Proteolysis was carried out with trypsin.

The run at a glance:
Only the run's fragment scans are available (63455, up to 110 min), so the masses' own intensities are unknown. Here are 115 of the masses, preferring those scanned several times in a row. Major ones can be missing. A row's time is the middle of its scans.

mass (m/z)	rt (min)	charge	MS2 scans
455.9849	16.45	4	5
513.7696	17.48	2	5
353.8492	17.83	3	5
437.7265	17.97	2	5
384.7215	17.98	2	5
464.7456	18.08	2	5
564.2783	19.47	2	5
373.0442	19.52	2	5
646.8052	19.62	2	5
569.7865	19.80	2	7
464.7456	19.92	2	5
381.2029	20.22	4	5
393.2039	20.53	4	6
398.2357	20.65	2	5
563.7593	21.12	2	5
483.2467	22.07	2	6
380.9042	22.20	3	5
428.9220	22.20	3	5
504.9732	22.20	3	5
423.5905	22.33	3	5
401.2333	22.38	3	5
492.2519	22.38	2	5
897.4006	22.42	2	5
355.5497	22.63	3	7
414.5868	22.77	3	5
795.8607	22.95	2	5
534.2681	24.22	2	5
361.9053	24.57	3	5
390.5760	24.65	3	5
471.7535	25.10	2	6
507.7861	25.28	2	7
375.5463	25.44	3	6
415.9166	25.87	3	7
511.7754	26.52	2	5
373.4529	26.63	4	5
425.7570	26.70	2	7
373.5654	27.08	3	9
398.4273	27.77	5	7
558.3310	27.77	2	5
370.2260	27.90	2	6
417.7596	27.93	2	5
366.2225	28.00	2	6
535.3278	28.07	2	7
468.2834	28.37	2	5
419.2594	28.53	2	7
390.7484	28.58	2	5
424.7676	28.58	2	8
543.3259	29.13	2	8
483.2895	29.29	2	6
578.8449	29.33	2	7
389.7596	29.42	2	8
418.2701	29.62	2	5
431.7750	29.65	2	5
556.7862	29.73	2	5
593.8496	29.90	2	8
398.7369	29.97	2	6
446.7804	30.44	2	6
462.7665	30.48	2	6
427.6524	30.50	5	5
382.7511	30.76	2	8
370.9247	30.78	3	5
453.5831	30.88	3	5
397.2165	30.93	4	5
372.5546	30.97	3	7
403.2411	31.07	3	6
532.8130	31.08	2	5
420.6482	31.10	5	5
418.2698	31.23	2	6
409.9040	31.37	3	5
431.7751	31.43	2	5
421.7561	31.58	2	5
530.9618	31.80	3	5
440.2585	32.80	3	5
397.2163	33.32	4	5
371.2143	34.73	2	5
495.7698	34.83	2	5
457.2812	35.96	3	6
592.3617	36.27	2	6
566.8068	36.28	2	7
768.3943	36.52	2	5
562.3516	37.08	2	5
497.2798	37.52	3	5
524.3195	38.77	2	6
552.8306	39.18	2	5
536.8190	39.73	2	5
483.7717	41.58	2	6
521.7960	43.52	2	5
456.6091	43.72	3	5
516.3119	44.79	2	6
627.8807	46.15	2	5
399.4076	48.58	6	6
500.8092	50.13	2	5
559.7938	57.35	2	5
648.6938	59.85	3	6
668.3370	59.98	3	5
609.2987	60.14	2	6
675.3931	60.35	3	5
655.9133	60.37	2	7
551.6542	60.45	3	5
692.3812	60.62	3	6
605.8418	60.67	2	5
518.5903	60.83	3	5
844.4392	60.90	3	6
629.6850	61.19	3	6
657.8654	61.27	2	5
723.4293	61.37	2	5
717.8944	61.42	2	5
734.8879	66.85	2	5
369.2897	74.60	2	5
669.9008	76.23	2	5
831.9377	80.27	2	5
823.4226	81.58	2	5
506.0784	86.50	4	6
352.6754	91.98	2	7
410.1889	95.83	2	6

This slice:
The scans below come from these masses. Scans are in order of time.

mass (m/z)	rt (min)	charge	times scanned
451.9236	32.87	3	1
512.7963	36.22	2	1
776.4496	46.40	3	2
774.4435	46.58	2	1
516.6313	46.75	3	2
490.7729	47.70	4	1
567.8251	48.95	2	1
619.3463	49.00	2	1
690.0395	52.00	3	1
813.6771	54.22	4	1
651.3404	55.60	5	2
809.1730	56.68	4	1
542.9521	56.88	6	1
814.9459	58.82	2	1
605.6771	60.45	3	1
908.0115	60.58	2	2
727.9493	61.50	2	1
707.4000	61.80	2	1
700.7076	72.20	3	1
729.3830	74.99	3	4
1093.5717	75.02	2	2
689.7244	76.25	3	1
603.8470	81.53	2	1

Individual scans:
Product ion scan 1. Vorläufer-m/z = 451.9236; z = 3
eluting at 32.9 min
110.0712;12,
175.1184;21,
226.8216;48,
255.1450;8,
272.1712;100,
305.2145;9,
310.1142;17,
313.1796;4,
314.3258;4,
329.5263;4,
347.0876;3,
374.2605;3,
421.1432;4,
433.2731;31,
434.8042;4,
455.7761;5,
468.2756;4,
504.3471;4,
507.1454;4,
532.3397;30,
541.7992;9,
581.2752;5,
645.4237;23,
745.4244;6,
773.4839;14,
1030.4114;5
Marked peaks: 175.1184 y1 | 272.1712 y2 | 581.2752 y5 | 433.2731 b1 | 532.3397 b2 | 645.4237 b3 | 773.4839 b4 | 455.7761 b5++ | 541.7992 b7++ | 255.1450 y2-NH3 | 504.3471 a2 | 310.1142 internal-HGD | 110.0712 imm(H) | 305.2145 tag ion
Candidates, best first:
  [TMTpro]-QVLQHGDPR	0.99

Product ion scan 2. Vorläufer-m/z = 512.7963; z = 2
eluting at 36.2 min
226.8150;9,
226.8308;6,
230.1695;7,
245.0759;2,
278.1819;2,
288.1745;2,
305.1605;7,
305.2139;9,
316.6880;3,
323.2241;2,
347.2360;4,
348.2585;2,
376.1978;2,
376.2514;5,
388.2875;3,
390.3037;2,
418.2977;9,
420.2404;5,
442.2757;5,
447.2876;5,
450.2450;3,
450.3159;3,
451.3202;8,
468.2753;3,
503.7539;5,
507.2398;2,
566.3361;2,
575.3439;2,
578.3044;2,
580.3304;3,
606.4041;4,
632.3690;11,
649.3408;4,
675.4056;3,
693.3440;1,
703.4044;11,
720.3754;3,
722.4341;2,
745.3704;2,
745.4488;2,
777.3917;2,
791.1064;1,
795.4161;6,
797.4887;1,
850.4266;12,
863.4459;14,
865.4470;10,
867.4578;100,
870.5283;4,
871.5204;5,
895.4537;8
Marked peaks: 450.2450 y4 | 578.3044 y5 | 649.3408 y6 | 376.2514 b1 | 447.2876 b2 | 575.3439 b3 | 632.3690 b4 | 703.4044 b5 | 305.1605 y2-NH3 | 376.1978 y3-NH3 | 348.2585 a1 | 675.4056 a5 | 305.2139 tag ion
Candidates, best first:
  [TMTpro]-AAQGAFR	0.98

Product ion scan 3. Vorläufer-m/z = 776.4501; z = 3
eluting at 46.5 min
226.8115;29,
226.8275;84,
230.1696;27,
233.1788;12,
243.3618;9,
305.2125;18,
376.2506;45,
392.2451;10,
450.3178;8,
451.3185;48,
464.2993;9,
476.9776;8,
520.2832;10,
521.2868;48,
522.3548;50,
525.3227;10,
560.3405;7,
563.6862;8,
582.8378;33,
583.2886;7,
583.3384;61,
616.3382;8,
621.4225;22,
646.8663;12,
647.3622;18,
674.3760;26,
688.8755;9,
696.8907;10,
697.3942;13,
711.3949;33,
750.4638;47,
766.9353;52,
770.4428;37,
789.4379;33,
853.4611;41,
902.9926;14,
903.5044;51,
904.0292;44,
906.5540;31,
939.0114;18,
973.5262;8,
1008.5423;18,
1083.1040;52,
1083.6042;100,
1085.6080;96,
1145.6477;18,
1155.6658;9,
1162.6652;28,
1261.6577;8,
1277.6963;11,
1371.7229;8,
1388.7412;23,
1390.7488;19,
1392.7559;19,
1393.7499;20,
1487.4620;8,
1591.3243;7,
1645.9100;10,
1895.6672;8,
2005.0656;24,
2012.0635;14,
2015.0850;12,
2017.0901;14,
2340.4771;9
Marked peaks: 451.3185 y1 | 522.3548 y2 | 621.4225 y3 | 750.4638 y4 | 906.5540 y6 | 1162.6652 y8 | 1277.6963 y9 | 904.0292 y11++ | 392.2451 b1 | 521.2868 b2 | 583.3384 b5++ | 647.3622 b6++ | 711.3949 b7++ | 789.4379 b9++ | 939.0114 b12++ | 1145.6477 y8-NH3 | 770.4428 p-H2O+++ | 305.2125 tag ion
Candidates, best first:
  [TMTpro]-SEPK[TMTpro]DQQGVEVAK[TMTpro]	0.99

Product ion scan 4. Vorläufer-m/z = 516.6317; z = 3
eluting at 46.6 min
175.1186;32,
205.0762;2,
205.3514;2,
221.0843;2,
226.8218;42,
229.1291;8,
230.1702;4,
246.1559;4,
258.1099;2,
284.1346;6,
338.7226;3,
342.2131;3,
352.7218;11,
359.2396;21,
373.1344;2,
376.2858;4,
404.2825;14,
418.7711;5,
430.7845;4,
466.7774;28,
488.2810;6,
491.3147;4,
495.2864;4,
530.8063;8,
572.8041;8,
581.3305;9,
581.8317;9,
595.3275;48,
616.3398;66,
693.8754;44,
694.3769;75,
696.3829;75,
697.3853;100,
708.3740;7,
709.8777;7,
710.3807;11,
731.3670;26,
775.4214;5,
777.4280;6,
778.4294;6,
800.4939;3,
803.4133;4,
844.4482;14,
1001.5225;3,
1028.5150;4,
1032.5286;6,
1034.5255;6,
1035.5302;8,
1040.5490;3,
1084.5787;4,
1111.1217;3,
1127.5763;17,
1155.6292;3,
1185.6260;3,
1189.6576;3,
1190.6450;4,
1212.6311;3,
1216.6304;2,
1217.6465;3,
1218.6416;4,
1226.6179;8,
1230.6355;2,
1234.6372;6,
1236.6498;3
Marked peaks: 175.1186 y1 | 246.1559 y2 | 359.2396 y3 | 488.2810 y4 | 616.3398 y6 | 731.3670 y7 | 844.4482 y8 | 572.8041 y11++ | 404.2825 b1 | 491.3147 b2 | 352.7218 b4++ | 466.7774 b6++ | 495.2864 b7++ | 530.8063 b8++ | 1189.6576 b9 | 595.3275 b9++ | 229.1291 y2-NH3 | 342.2131 y3-NH3 | 1040.5490 y10-NH3 | 1127.5763 y11-NH3 | 800.4939 b5-NH3 | 376.2858 a1 | 258.1099 internal-GAE | 373.1344 internal-DGAE
Candidates, best first:
  [TMTpro]-VSGRLDGAEIAR	0.99

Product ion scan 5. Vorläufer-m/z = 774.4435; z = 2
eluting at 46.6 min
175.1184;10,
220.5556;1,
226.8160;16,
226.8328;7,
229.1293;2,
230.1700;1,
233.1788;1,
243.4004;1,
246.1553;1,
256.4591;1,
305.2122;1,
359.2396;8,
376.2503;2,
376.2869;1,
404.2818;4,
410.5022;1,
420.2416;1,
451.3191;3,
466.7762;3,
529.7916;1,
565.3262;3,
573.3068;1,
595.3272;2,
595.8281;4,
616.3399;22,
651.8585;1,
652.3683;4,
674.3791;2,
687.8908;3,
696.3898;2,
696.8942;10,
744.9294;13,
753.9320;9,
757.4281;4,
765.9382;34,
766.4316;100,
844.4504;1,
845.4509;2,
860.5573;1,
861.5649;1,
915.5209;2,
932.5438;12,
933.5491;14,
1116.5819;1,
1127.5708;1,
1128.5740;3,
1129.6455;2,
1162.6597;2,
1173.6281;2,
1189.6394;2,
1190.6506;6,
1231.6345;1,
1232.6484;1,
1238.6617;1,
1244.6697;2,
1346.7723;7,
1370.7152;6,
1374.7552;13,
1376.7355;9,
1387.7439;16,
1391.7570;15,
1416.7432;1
Same neutral mass as scan 4, in a different charge state and at about the same time. The peaks in common include scan 4's b6++, b9, b9++, y1, y2, y3, y6 and y8.
Marked peaks: 175.1184 y1 | 246.1553 y2 | 359.2396 y3 | 616.3399 y6 | 844.4504 y8 | 404.2818 b1 | 932.5438 b6 | 466.7762 b6++ | 1189.6394 b9 | 595.3272 b9++ | 229.1293 y2-NH3 | 1127.5708 y11-NH3 | 915.5209 b6-NH3 | 376.2869 a1 | 305.2122 tag ion | 933.5491 b6 13C
Candidates, best first:
  [TMTpro]-VSGRLDGAEIAR	0.99

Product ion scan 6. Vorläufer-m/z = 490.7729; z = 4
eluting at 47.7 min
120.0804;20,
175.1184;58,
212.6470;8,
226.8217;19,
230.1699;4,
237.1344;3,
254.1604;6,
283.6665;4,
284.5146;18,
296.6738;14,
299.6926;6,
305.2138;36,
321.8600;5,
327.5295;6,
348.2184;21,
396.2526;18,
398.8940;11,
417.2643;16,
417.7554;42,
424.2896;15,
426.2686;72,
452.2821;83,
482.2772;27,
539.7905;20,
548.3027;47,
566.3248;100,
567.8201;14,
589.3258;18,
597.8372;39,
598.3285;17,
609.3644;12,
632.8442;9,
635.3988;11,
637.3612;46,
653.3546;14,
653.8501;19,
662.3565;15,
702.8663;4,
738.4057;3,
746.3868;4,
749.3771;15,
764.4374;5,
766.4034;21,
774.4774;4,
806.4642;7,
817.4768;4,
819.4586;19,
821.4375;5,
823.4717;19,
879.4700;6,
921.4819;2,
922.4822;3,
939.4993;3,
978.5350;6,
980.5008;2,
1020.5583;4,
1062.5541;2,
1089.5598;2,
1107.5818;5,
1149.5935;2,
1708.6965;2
Marked peaks: 175.1184 y1 | 299.6926 y5++ | 426.2686 y7++ | 284.5146 y7+++ | 327.5295 y8+++ | 548.3027 y9++ | 597.8372 y10++ | 398.8940 y10+++ | 662.3565 y11++ | 452.2821 b1 | 566.3248 b2 | 637.3612 b3 | 766.4034 b4 | 980.5008 b6 | 417.7554 y7-NH3++ | 482.2772 y8-NH3++ | 539.7905 y9-NH3++ | 589.3258 y10-NH3++ | 653.3546 y11-H2O++ | 653.8501 y11-NH3++ | 746.3868 y13-NH3++ | 749.3771 b4-NH3 | 424.2896 a1 | 609.3644 a3 | 738.4057 a4 | 254.1604 internal-PR | 120.0804 imm(F) | 305.2138 tag ion
Candidates, best first:
  [TMTpro]-FNAEVDEPRPGLRR	0.99

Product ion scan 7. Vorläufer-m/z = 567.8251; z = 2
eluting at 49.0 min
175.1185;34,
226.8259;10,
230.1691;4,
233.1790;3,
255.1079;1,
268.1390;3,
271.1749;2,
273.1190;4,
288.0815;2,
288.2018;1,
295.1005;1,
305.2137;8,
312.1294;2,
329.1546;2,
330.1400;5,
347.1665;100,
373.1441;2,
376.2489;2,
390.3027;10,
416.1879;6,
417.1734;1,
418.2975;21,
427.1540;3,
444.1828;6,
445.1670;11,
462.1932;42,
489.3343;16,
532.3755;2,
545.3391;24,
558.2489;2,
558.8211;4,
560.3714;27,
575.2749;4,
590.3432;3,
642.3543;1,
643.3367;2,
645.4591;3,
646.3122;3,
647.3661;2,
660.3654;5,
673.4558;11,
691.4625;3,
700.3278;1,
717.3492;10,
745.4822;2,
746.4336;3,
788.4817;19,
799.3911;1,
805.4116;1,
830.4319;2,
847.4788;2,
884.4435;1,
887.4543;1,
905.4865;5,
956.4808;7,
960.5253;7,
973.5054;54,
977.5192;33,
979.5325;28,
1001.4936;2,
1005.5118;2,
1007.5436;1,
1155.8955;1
Marked peaks: 175.1185 y1 | 347.1665 y3 | 462.1932 y4 | 575.2749 y5 | 646.3122 y6 | 717.3492 y7 | 418.2975 b1 | 489.3343 b2 | 560.3714 b3 | 673.4558 b4 | 788.4817 b5 | 960.5253 b7 | 273.1190 y2-NH3 | 329.1546 y3-H2O | 330.1400 y3-NH3 | 444.1828 y4-H2O | 445.1670 y4-NH3 | 558.2489 y5-NH3 | 700.3278 y7-NH3 | 390.3027 a1 | 532.3755 a3 | 645.4591 a4 | 558.8211 p-H2O++ | 288.0815 internal-N[Deamidated]GD | 305.2137 tag ion
Candidates, best first:
  [TMTpro]-IAAIN[Deamidated]GDR	0.99

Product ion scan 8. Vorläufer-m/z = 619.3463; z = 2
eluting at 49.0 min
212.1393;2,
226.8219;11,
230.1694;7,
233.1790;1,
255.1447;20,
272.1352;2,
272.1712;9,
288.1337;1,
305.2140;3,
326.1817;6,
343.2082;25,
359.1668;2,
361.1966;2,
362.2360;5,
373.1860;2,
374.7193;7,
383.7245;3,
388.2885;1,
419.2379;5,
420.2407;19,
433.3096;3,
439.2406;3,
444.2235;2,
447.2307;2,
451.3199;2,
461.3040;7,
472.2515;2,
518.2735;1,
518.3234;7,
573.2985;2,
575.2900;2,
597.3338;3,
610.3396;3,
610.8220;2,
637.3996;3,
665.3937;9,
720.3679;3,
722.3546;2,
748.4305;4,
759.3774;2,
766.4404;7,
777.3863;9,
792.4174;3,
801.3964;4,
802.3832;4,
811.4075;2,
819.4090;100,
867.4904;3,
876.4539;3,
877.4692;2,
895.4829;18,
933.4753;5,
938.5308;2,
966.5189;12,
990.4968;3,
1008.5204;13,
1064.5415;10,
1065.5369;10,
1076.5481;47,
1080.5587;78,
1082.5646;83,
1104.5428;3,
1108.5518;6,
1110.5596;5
Marked peaks: 272.1712 y2 | 343.2082 y3 | 472.2515 y4 | 573.2985 y5 | 720.3679 y6 | 777.3863 y7 | 876.4539 y8 | 362.2360 b1 | 461.3040 b2 | 518.3234 b3 | 665.3937 b4 | 766.4404 b5 | 895.4829 b6 | 966.5189 b7 | 255.1447 y2-NH3 | 326.1817 y3-NH3 | 759.3774 y7-H2O | 748.4305 b5-H2O | 877.4692 b6-H2O | 433.3096 a2 | 637.3996 a4 | 867.4904 a6 | 938.5308 a7 | 610.3396 p-H2O++ | 305.2140 tag ion
Candidates, best first:
  [TMTpro]-GVGFTEAPR	0.99
Further peaks fit a co-eluting peptide: [TMTpro]-DPFGAASGGR (2+), giving 447.2307 y5 | 575.2900 y7 | 722.3546 y8 | 792.4174 b5 | 819.4090 y9

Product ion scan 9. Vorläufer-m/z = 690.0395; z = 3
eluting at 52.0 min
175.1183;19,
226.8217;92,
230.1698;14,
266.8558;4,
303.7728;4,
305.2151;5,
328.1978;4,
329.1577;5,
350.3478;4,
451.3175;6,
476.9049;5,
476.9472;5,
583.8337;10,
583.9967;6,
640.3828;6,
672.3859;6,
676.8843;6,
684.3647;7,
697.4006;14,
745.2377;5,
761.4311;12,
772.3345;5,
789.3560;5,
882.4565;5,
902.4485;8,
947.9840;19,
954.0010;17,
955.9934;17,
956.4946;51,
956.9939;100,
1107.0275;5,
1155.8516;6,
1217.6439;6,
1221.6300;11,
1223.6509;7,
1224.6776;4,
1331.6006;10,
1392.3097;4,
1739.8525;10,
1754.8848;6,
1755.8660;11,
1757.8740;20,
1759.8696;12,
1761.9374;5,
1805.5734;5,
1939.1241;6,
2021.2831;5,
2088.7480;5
Marked peaks: 175.1183 y1 | 789.3560 y6 | 902.4485 y7 | 1331.6006 y11 | 583.8337 b5++ | 640.3828 b6++ | 697.4006 b7++ | 761.4311 b8++ | 329.1577 y5-H2O++ | 772.3345 y6-NH3 | 1761.9374 b10-NH3 | 684.3647 p-NH3+++ | 305.2151 tag ion
Candidates, best first:
  [TMTpro]-K[TMTpro]GENEINQWADR	0.99

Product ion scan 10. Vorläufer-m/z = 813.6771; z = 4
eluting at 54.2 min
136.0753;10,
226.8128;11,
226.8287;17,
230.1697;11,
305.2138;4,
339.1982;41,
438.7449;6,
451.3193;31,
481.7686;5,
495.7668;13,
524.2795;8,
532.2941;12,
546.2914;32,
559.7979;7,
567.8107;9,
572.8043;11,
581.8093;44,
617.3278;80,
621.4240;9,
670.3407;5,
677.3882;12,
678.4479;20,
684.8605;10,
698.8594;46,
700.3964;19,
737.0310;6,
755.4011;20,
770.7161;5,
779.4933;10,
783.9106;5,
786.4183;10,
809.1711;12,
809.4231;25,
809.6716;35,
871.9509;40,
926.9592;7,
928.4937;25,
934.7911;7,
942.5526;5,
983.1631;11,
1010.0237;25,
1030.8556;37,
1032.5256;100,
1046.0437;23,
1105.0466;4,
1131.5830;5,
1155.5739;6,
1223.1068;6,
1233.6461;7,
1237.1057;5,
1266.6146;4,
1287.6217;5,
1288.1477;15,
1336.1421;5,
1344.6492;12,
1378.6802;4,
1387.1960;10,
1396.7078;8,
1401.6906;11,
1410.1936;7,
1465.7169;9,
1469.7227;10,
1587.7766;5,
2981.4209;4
Marked peaks: 451.3193 y1 | 621.4240 y3 | 678.4479 y4 | 779.4933 y5 | 942.5526 y6 | 700.3964 y10++ | 786.4183 y12++ | 871.9509 y14++ | 928.4937 y15++ | 1010.0237 y16++ | 1131.5830 y19++ | 1288.1477 y22++ | 677.3882 b3 | 339.1982 b3++ | 438.7449 b5++ | 495.7668 b6++ | 546.2914 b7++ | 581.8093 b8++ | 1233.6461 b9 | 617.3278 b9++ | 1396.7078 b10 | 698.8594 b10++ | 755.4011 b11++ | 783.9106 b12++ | 926.9592 b15++ | 670.3407 b16+++ | 1105.0466 b18++ | 737.0310 b18+++ | 1155.5739 b19++ | 770.7161 b19+++ | 1237.1057 b20++ | 1287.6217 b21++ | 1344.6492 b23++ | 1387.1960 y24-H2O++ | 572.8043 b8-H2O++ | 1336.1421 b23-NH3++ | 809.1711 p-H2O++++ | 809.4231 p-NH3++++ | 136.0753 imm(Y) | 305.2138 tag ion | 809.6716 p-NH3++++ 13C
Candidates, best first:
  [TMTpro]-RTDAQNTAAYIGNGDRAETYTGGLK[TMTpro]	0.99

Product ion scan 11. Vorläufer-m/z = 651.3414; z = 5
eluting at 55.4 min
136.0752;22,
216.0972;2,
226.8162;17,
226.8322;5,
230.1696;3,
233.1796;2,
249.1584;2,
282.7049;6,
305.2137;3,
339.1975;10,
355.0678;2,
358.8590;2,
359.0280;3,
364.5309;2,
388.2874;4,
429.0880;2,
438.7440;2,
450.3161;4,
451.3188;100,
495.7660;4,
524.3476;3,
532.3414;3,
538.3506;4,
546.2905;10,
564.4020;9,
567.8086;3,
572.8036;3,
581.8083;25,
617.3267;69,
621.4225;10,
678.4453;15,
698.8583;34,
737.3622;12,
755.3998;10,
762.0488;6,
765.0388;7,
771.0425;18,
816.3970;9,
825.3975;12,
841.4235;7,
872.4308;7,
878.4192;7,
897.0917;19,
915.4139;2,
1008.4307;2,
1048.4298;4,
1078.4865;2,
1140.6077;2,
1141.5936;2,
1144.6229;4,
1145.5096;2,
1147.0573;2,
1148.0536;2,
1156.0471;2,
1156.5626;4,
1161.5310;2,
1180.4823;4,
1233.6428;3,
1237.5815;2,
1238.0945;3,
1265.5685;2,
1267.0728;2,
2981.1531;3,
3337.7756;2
Relative to scan 10, the neutral mass is about 0.99 Da heavier. Recurring here: that scan's b8++, b9, b9++, b10++, b11++, y1, y3 and y4. Shifted by that mass, divided by the ion's charge: scan 10's b18+++ to 737.3622, b19+++ to 771.0425, b20++ to 1237.5815.
Marked peaks: 451.3188 y1 | 564.4020 y2 | 282.7049 y2++ | 621.4225 y3 | 678.4453 y4 | 339.1975 b3++ | 438.7440 b5++ | 495.7660 b6++ | 546.2905 b7++ | 581.8083 b8++ | 1233.6428 b9 | 617.3267 b9++ | 698.8583 b10++ | 755.3998 b11++ | 841.4235 b13++ | 737.3622 b18+++ | 771.0425 b19+++ | 1237.5815 b20++ | 825.3975 b20+++ | 897.0917 b23+++ | 572.8036 b8-H2O++ | 1147.0573 b19-H2O++ | 216.0972 internal-NT | 136.0752 imm(Y) | 305.2137 tag ion
Candidates, best first:
  [TMTpro]-RTDAQNTAAYIGN[Deamidated]GDRAETYTGGLK[TMTpro]	0.95

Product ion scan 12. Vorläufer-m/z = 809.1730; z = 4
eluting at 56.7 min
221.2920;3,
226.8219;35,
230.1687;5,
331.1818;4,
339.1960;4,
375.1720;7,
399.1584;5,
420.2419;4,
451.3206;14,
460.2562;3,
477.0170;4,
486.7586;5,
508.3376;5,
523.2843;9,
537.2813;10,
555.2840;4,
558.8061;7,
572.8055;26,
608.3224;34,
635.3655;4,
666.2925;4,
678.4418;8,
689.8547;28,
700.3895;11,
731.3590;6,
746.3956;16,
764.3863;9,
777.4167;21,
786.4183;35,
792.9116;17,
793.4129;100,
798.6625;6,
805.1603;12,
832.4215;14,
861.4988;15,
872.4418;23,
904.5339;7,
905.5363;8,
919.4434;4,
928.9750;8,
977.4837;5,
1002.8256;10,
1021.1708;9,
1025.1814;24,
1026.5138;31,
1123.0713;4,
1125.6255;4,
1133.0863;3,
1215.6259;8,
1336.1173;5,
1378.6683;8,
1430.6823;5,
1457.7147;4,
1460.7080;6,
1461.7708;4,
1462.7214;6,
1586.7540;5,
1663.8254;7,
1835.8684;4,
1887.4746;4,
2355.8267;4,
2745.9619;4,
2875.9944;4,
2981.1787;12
Marked peaks: 451.3206 y1 | 678.4418 y4 | 700.3895 y10++ | 786.4183 y12++ | 486.7586 b6++ | 537.2813 b7++ | 572.8055 b8++ | 1215.6259 b9 | 608.3224 b9++ | 689.8547 b10++ | 746.3956 b11++ | 777.4167 y12-H2O++ | 1123.0713 y19-NH3++ | 1378.6683 y24-NH3++
Candidates, best first:
  [TMTpro]-RTD[Dehydrated]AQNTAAYIGNGDRAETYTGGLK[TMTpro]	0.20
  [TMTpro]-RT[Dehydrated]DAQNTAAYIGNGDRAETYTGGLK[TMTpro]	0.15

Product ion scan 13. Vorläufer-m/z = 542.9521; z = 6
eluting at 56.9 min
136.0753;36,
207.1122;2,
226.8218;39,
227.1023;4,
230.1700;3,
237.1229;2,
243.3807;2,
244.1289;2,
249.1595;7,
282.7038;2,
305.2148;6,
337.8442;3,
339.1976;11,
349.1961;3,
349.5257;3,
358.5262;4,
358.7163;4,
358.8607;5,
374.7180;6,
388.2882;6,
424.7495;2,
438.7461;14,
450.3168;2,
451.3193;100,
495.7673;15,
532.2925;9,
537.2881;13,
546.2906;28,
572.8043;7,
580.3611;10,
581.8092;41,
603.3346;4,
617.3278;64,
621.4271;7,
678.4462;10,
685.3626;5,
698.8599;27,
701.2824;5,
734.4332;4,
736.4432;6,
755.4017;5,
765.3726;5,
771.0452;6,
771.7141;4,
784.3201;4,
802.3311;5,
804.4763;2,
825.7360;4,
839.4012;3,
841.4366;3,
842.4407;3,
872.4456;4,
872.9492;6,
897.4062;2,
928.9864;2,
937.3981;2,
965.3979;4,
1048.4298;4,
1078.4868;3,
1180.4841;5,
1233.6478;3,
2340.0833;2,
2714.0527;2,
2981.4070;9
The same neutral mass as scan 11, at another charge. Recurring here: that scan's b9++, b10++, b11++, b19+++, y1, y2++, y3 and y4.
Marked peaks: 451.3193 y1 | 282.7038 y2++ | 621.4271 y3 | 678.4462 y4 | 872.4456 y14++ | 928.9864 y15++ | 339.1976 b3++ | 374.7180 b4++ | 438.7461 b5++ | 495.7673 b6++ | 546.2906 b7++ | 581.8092 b8++ | 1233.6478 b9 | 617.3278 b9++ | 698.8599 b10++ | 755.4017 b11++ | 771.0452 b19+++ | 537.2881 b7-H2O++ | 572.8043 b8-H2O++ | 244.1289 internal-TAA | 136.0753 imm(Y) | 305.2148 tag ion | 872.9492 y14++ 13C
Candidates, best first:
  [TMTpro]-RTDAQNTAAYIGN[Deamidated]GDRAETYTGGLK[TMTpro]	0.90

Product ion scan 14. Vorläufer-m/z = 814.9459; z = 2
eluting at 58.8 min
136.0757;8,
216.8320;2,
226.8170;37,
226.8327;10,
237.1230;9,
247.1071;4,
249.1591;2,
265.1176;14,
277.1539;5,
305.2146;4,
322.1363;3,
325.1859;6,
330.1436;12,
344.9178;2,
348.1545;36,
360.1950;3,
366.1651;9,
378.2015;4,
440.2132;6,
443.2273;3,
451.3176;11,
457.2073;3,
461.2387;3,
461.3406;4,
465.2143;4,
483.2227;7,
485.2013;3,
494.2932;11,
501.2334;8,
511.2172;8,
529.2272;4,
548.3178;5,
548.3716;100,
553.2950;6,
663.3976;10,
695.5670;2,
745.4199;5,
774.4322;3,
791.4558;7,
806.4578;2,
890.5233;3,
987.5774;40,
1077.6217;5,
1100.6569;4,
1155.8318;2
Marked peaks: 451.3176 y1 | 548.3716 y2 | 663.3976 y3 | 791.4558 y4 | 890.5233 y5 | 987.5774 y6 | 494.2932 y6++ | 1100.6569 y7 | 265.1176 b2 | 366.1651 b3 | 529.2272 b4 | 774.4322 y4-NH3 | 247.1071 b2-H2O | 348.1545 b3-H2O | 511.2172 b4-H2O | 237.1230 a2 | 501.2334 a4 | 249.1591 internal-YI-CO | 277.1539 internal-YI | 325.1859 internal-PVQ | 378.2015 internal-TYI | 440.2132 internal-PVQD | 136.0757 imm(Y) | 305.2146 tag ion
Candidates, best first:
  YTTYIPVQDPK[TMTpro]	0.99

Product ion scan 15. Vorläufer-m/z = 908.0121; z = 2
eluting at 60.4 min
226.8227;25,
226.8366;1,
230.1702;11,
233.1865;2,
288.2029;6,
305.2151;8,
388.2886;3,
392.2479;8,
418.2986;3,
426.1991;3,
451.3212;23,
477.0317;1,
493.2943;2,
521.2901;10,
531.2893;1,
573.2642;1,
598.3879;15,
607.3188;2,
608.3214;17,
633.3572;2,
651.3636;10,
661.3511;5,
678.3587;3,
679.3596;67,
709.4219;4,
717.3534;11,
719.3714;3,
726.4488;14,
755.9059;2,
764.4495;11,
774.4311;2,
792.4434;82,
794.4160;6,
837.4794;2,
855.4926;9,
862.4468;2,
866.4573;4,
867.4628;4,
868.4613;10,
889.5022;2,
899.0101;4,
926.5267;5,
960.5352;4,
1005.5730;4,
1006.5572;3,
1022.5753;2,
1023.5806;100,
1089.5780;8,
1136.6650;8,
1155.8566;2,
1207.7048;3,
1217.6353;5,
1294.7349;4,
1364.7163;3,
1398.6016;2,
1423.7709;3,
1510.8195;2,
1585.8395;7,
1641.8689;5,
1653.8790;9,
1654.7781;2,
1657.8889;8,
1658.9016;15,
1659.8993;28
Marked peaks: 451.3212 y1 | 598.3879 y2 | 726.4488 y3 | 855.4926 y4 | 926.5267 y5 | 1023.5806 y6 | 1136.6650 y7 | 1207.7048 y8 | 1294.7349 y9 | 1423.7709 y10 | 392.2479 b1 | 521.2901 b2 | 608.3214 b3 | 679.3596 b4 | 792.4434 b5 | 889.5022 b6 | 960.5352 b7 | 1089.5780 b8 | 1217.6353 b9 | 1364.7163 b10 | 709.4219 y3-NH3 | 837.4794 y4-H2O | 1005.5730 y6-H2O | 1006.5572 y6-NH3 | 661.3511 b4-H2O | 774.4311 b5-H2O | 493.2943 a2 | 651.3636 a4 | 764.4495 a5 | 899.0101 p-H2O++ | 426.1991 internal-PAEQ | 573.2642 internal-PAEQF | 305.2151 tag ion
Candidates, best first:
  [TMTpro]-SESAIPAEQFK[TMTpro]	0.99

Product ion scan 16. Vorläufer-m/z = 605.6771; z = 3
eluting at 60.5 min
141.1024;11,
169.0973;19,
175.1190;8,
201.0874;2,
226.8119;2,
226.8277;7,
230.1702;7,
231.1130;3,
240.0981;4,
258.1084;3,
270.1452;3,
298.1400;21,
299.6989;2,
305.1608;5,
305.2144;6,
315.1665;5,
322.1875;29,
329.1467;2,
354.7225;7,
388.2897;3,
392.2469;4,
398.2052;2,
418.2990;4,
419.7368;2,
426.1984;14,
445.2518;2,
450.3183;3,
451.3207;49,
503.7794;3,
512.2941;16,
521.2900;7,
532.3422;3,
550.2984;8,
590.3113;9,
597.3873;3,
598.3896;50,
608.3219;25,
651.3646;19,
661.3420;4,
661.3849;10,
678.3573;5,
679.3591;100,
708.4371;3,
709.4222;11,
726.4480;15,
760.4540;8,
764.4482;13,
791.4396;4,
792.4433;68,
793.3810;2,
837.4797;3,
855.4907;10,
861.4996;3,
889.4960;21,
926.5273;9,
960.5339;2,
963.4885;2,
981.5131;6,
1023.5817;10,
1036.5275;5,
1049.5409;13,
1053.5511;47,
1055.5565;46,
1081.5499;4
The same neutral mass as scan 15, in a different charge state and at about the same time. Shared peaks include scan 15's b6, b7, y1, y2, y3, y4, y5 and y6.
Marked peaks: 451.3207 y1 | 598.3896 y2 | 299.6989 y2++ | 726.4480 y3 | 855.4907 y4 | 926.5273 y5 | 1023.5817 y6 | 512.2941 y6++ | 392.2469 b1 | 521.2900 b2 | 608.3219 b3 | 679.3591 b4 | 792.4433 b5 | 889.4960 b6 | 960.5339 b7 | 708.4371 y3-H2O | 709.4222 y3-NH3 | 837.4797 y4-H2O | 419.7368 y4-NH3++ | 503.7794 y6-NH3++ | 590.3113 b3-H2O | 661.3420 b4-H2O | 651.3646 a4 | 764.4482 a5 | 861.4996 a6 | 141.1024 internal-PA-CO | 169.0973 internal-PA | 201.0874 internal-AE | 240.0981 internal-EQ-H2O | 258.1084 internal-EQ | 298.1400 internal-PAE | 329.1467 internal-AEQ | 426.1984 internal-PAEQ | 305.2144 tag ion
Candidates, best first:
  [TMTpro]-SESAIPAEQFK[TMTpro]	0.99

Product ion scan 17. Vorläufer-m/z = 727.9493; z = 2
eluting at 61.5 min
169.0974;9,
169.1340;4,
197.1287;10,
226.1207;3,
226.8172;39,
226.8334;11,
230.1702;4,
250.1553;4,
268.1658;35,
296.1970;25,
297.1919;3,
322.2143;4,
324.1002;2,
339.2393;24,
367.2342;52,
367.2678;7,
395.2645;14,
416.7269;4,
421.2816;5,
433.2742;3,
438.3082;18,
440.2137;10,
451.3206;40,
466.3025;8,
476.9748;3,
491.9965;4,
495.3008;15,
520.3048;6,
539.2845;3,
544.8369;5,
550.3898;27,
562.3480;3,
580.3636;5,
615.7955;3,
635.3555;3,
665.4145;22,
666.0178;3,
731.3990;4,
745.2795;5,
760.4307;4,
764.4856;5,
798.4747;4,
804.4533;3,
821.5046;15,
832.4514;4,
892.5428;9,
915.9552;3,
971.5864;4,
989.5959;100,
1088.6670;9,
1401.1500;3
Marked peaks: 451.3206 y1 | 550.3898 y2 | 665.4145 y3 | 764.4856 y4 | 821.5046 y5 | 892.5428 y6 | 989.5959 y7 | 495.3008 y7++ | 1088.6670 y8 | 544.8369 y8++ | 169.0974 b2 | 268.1658 b3 | 367.2342 b4 | 466.3025 b5 | 971.5864 y7-H2O | 250.1553 b3-H2O | 339.2393 a4 | 438.3082 a5 | 169.1340 internal-PV-CO | 197.1287 internal-PV | 226.1207 internal-PAG | 296.1970 internal-PVV | 395.2645 internal-PVVV | 440.2137 internal-PAGVD | 539.2845 internal-PAGVDV
Candidates, best first:
  APVVVPAGVDVK[TMTpro]	0.99

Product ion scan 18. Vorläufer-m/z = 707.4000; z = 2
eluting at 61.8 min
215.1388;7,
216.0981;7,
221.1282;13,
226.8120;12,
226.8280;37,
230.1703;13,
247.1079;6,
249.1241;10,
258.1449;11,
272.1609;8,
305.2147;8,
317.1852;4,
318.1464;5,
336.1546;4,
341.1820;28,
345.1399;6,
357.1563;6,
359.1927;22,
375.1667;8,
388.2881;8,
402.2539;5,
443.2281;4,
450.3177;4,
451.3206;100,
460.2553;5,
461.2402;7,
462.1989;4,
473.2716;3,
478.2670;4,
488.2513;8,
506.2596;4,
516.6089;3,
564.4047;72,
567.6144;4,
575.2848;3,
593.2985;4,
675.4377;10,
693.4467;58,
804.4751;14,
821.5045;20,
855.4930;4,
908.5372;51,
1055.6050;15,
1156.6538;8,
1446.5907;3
Marked peaks: 451.3206 y1 | 564.4047 y2 | 693.4467 y3 | 821.5045 y4 | 908.5372 y5 | 1055.6050 y6 | 1156.6538 y7 | 258.1449 b3 | 359.1927 b4 | 506.2596 b5 | 593.2985 b6 | 675.4377 y3-H2O | 804.4751 y4-NH3 | 341.1820 b4-H2O | 488.2513 b5-H2O | 575.2848 b6-H2O | 478.2670 a5 | 215.1388 internal-IT | 216.0981 internal-SQ | 221.1282 internal-TF-CO | 249.1241 internal-TF | 272.1609 internal-GIT | 318.1464 internal-TFS-H2O | 336.1546 internal-TFS | 345.1399 internal-SQE | 305.2147 tag ion
Candidates, best first:
  SGITFSQELK[TMTpro]	0.99

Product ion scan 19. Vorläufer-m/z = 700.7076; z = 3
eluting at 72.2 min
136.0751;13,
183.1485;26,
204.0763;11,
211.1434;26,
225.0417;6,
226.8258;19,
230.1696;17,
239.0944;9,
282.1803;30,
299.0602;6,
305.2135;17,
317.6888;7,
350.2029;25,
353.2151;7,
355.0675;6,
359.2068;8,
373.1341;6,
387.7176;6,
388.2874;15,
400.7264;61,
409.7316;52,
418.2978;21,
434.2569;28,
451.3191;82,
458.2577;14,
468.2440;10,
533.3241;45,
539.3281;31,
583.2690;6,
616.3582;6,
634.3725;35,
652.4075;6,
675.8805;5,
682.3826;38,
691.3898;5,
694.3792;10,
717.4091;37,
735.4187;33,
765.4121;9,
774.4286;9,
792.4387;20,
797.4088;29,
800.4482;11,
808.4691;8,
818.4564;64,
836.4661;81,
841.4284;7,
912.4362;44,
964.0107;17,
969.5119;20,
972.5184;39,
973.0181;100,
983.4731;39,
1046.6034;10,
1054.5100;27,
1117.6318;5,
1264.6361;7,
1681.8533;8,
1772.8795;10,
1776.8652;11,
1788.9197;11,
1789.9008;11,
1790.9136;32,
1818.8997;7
Marked peaks: 451.3191 y1 | 418.2978 b1 | 634.3725 b3 | 735.4187 b4 | 616.3582 b3-H2O | 717.4091 b4-H2O | 136.0751 imm(Y) | 305.2135 tag ion
Candidates, best first:
  [TMTpro]-LSETENFYM[Oxidation]GRK[TMTpro] picked at isotope +1	0.60

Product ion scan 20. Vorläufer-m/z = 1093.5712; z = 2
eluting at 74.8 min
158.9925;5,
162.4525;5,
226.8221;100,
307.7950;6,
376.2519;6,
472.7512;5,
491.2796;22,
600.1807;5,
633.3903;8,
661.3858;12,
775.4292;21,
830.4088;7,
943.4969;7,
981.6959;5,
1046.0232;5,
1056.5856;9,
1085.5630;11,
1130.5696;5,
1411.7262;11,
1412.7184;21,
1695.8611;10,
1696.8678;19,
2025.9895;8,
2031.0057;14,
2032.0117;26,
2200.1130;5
Marked peaks: 830.4088 y9 | 943.4969 y10 | 1056.5856 y11 | 1411.7262 y14 | 1695.8611 y17 | 376.2519 b1 | 491.2796 b2 | 661.3858 b4 | 775.4292 b5 | 1130.5696 b8 | 633.3903 a4 | 1696.8678 y17 13C
Candidates, best first:
  [TMTpro]-ADGINPEELLGNSSAAAPR	0.90

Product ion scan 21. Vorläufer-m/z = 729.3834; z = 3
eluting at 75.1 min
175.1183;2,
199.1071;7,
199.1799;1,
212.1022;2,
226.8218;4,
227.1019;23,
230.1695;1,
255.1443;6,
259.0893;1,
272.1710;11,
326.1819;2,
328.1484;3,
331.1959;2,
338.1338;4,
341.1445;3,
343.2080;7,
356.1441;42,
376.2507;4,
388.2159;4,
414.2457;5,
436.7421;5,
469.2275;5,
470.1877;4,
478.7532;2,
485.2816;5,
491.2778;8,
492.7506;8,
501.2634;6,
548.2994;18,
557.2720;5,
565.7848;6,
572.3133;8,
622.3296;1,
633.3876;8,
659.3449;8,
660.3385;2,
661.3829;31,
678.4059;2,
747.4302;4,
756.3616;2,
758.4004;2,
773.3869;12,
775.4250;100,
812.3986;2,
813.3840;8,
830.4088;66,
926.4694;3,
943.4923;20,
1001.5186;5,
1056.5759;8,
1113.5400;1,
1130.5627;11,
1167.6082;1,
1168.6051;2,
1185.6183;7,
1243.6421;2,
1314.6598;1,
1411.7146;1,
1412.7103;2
Same neutral mass as scan 20, at another charge and at about the same time. The peaks in common include scan 20's b2, b4, b5, b8, y9, y10, y11 and y14.
Marked peaks: 175.1183 y1 | 272.1710 y2 | 343.2080 y3 | 414.2457 y4 | 485.2816 y5 | 572.3133 y6 | 659.3449 y7 | 773.3869 y8 | 830.4088 y9 | 943.4923 y10 | 1056.5759 y11 | 1185.6183 y12 | 1314.6598 y13 | 1411.7146 y14 | 376.2507 b1 | 491.2778 b2 | 548.2994 b3 | 661.3829 b4 | 775.4250 b5 | 1001.5186 b7 | 1130.5627 b8 | 1243.6421 b9 | 255.1443 y2-NH3 | 326.1819 y3-NH3 | 756.3616 y8-NH3 | 812.3986 y9-H2O | 813.3840 y9-NH3 | 926.4694 y10-NH3 | 1167.6082 y12-H2O | 758.4004 b5-NH3 | 1113.5400 b8-NH3 | 633.3876 a4 | 747.4302 a5 | 199.1071 internal-PE-CO | 212.1022 internal-NP | 227.1019 internal-PE | 259.0893 internal-EE | 338.1338 internal-PEE-H2O | 341.1445 internal-NPE | 356.1441 internal-PEE | 469.2275 internal-PEEL | 470.1877 internal-NPEE | 1412.7103 y14 13C
Candidates, best first:
  [TMTpro]-ADGINPEELLGNSSAAAPR	0.99

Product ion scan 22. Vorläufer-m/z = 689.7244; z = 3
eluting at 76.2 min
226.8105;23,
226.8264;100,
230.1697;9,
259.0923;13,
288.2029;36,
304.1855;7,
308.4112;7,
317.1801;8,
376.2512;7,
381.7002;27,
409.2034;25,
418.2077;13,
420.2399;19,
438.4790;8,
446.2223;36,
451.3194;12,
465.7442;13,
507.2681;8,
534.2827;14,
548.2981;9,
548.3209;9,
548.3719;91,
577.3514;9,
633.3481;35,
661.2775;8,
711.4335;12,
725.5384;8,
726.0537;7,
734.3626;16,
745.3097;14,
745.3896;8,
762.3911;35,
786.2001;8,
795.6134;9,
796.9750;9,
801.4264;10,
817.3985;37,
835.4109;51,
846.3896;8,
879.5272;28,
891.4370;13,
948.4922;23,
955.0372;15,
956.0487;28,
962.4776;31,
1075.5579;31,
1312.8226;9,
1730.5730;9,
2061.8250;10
Marked peaks: 451.3194 y1 | 548.3719 y2 | 711.4335 y3 | 879.5272 y5 | 534.2827 b3 | 633.3481 b4 | 762.3911 b5 | 891.4370 b6 | 962.4776 b7 | 1075.5579 b8
Candidates, best first:
  [TMTpro]-GGDVEQ[Deamidated]ALLPAYPK[TMTpro]	0.99

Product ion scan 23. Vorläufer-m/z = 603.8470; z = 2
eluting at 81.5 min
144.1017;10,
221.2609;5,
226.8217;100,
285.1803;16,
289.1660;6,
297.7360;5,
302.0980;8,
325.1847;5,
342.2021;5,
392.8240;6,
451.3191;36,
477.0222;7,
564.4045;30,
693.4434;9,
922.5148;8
Marked peaks: nothing assigned
Candidates, best first: unknown

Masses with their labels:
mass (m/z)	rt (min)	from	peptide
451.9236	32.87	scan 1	[TMTpro]-QVLQHGDPR
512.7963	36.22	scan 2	[TMTpro]-AAQGAFR
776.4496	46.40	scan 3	[TMTpro]-SEPK[TMTpro]DQQGVEVAK[TMTpro]
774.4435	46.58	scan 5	[TMTpro]-VSGRLDGAEIAR
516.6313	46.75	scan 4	[TMTpro]-VSGRLDGAEIAR
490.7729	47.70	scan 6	[TMTpro]-FNAEVDEPRPGLRR
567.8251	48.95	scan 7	[TMTpro]-IAAIN[Deamidated]GDR
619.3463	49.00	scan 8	[TMTpro]-GVGFTEAPR
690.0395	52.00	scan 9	[TMTpro]-K[TMTpro]GENEINQWADR
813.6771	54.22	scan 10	[TMTpro]-RTDAQNTAAYIGNGDRAETYTGGLK[TMTpro]
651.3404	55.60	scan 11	[TMTpro]-RTDAQNTAAYIGN[Deamidated]GDRAETYTGGLK[TMTpro]
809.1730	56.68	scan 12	[TMTpro]-RTD[Dehydrated]AQNTAAYIGNGDRAETYTGGLK[TMTpro] (only a guess)
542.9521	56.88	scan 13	[TMTpro]-RTDAQNTAAYIGN[Deamidated]GDRAETYTGGLK[TMTpro]
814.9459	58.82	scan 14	YTTYIPVQDPK[TMTpro]
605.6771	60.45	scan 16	[TMTpro]-SESAIPAEQFK[TMTpro]
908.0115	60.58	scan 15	[TMTpro]-SESAIPAEQFK[TMTpro]
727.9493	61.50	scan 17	APVVVPAGVDVK[TMTpro]
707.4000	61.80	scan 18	SGITFSQELK[TMTpro]
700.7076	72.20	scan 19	[TMTpro]-LSETENFYM[Oxidation]GRK[TMTpro] picked at isotope +1 (uncertain)
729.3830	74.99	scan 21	[TMTpro]-ADGINPEELLGNSSAAAPR
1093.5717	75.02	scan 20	[TMTpro]-ADGINPEELLGNSSAAAPR
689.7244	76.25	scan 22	[TMTpro]-GGDVEQ[Deamidated]ALLPAYPK[TMTpro]
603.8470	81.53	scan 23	no label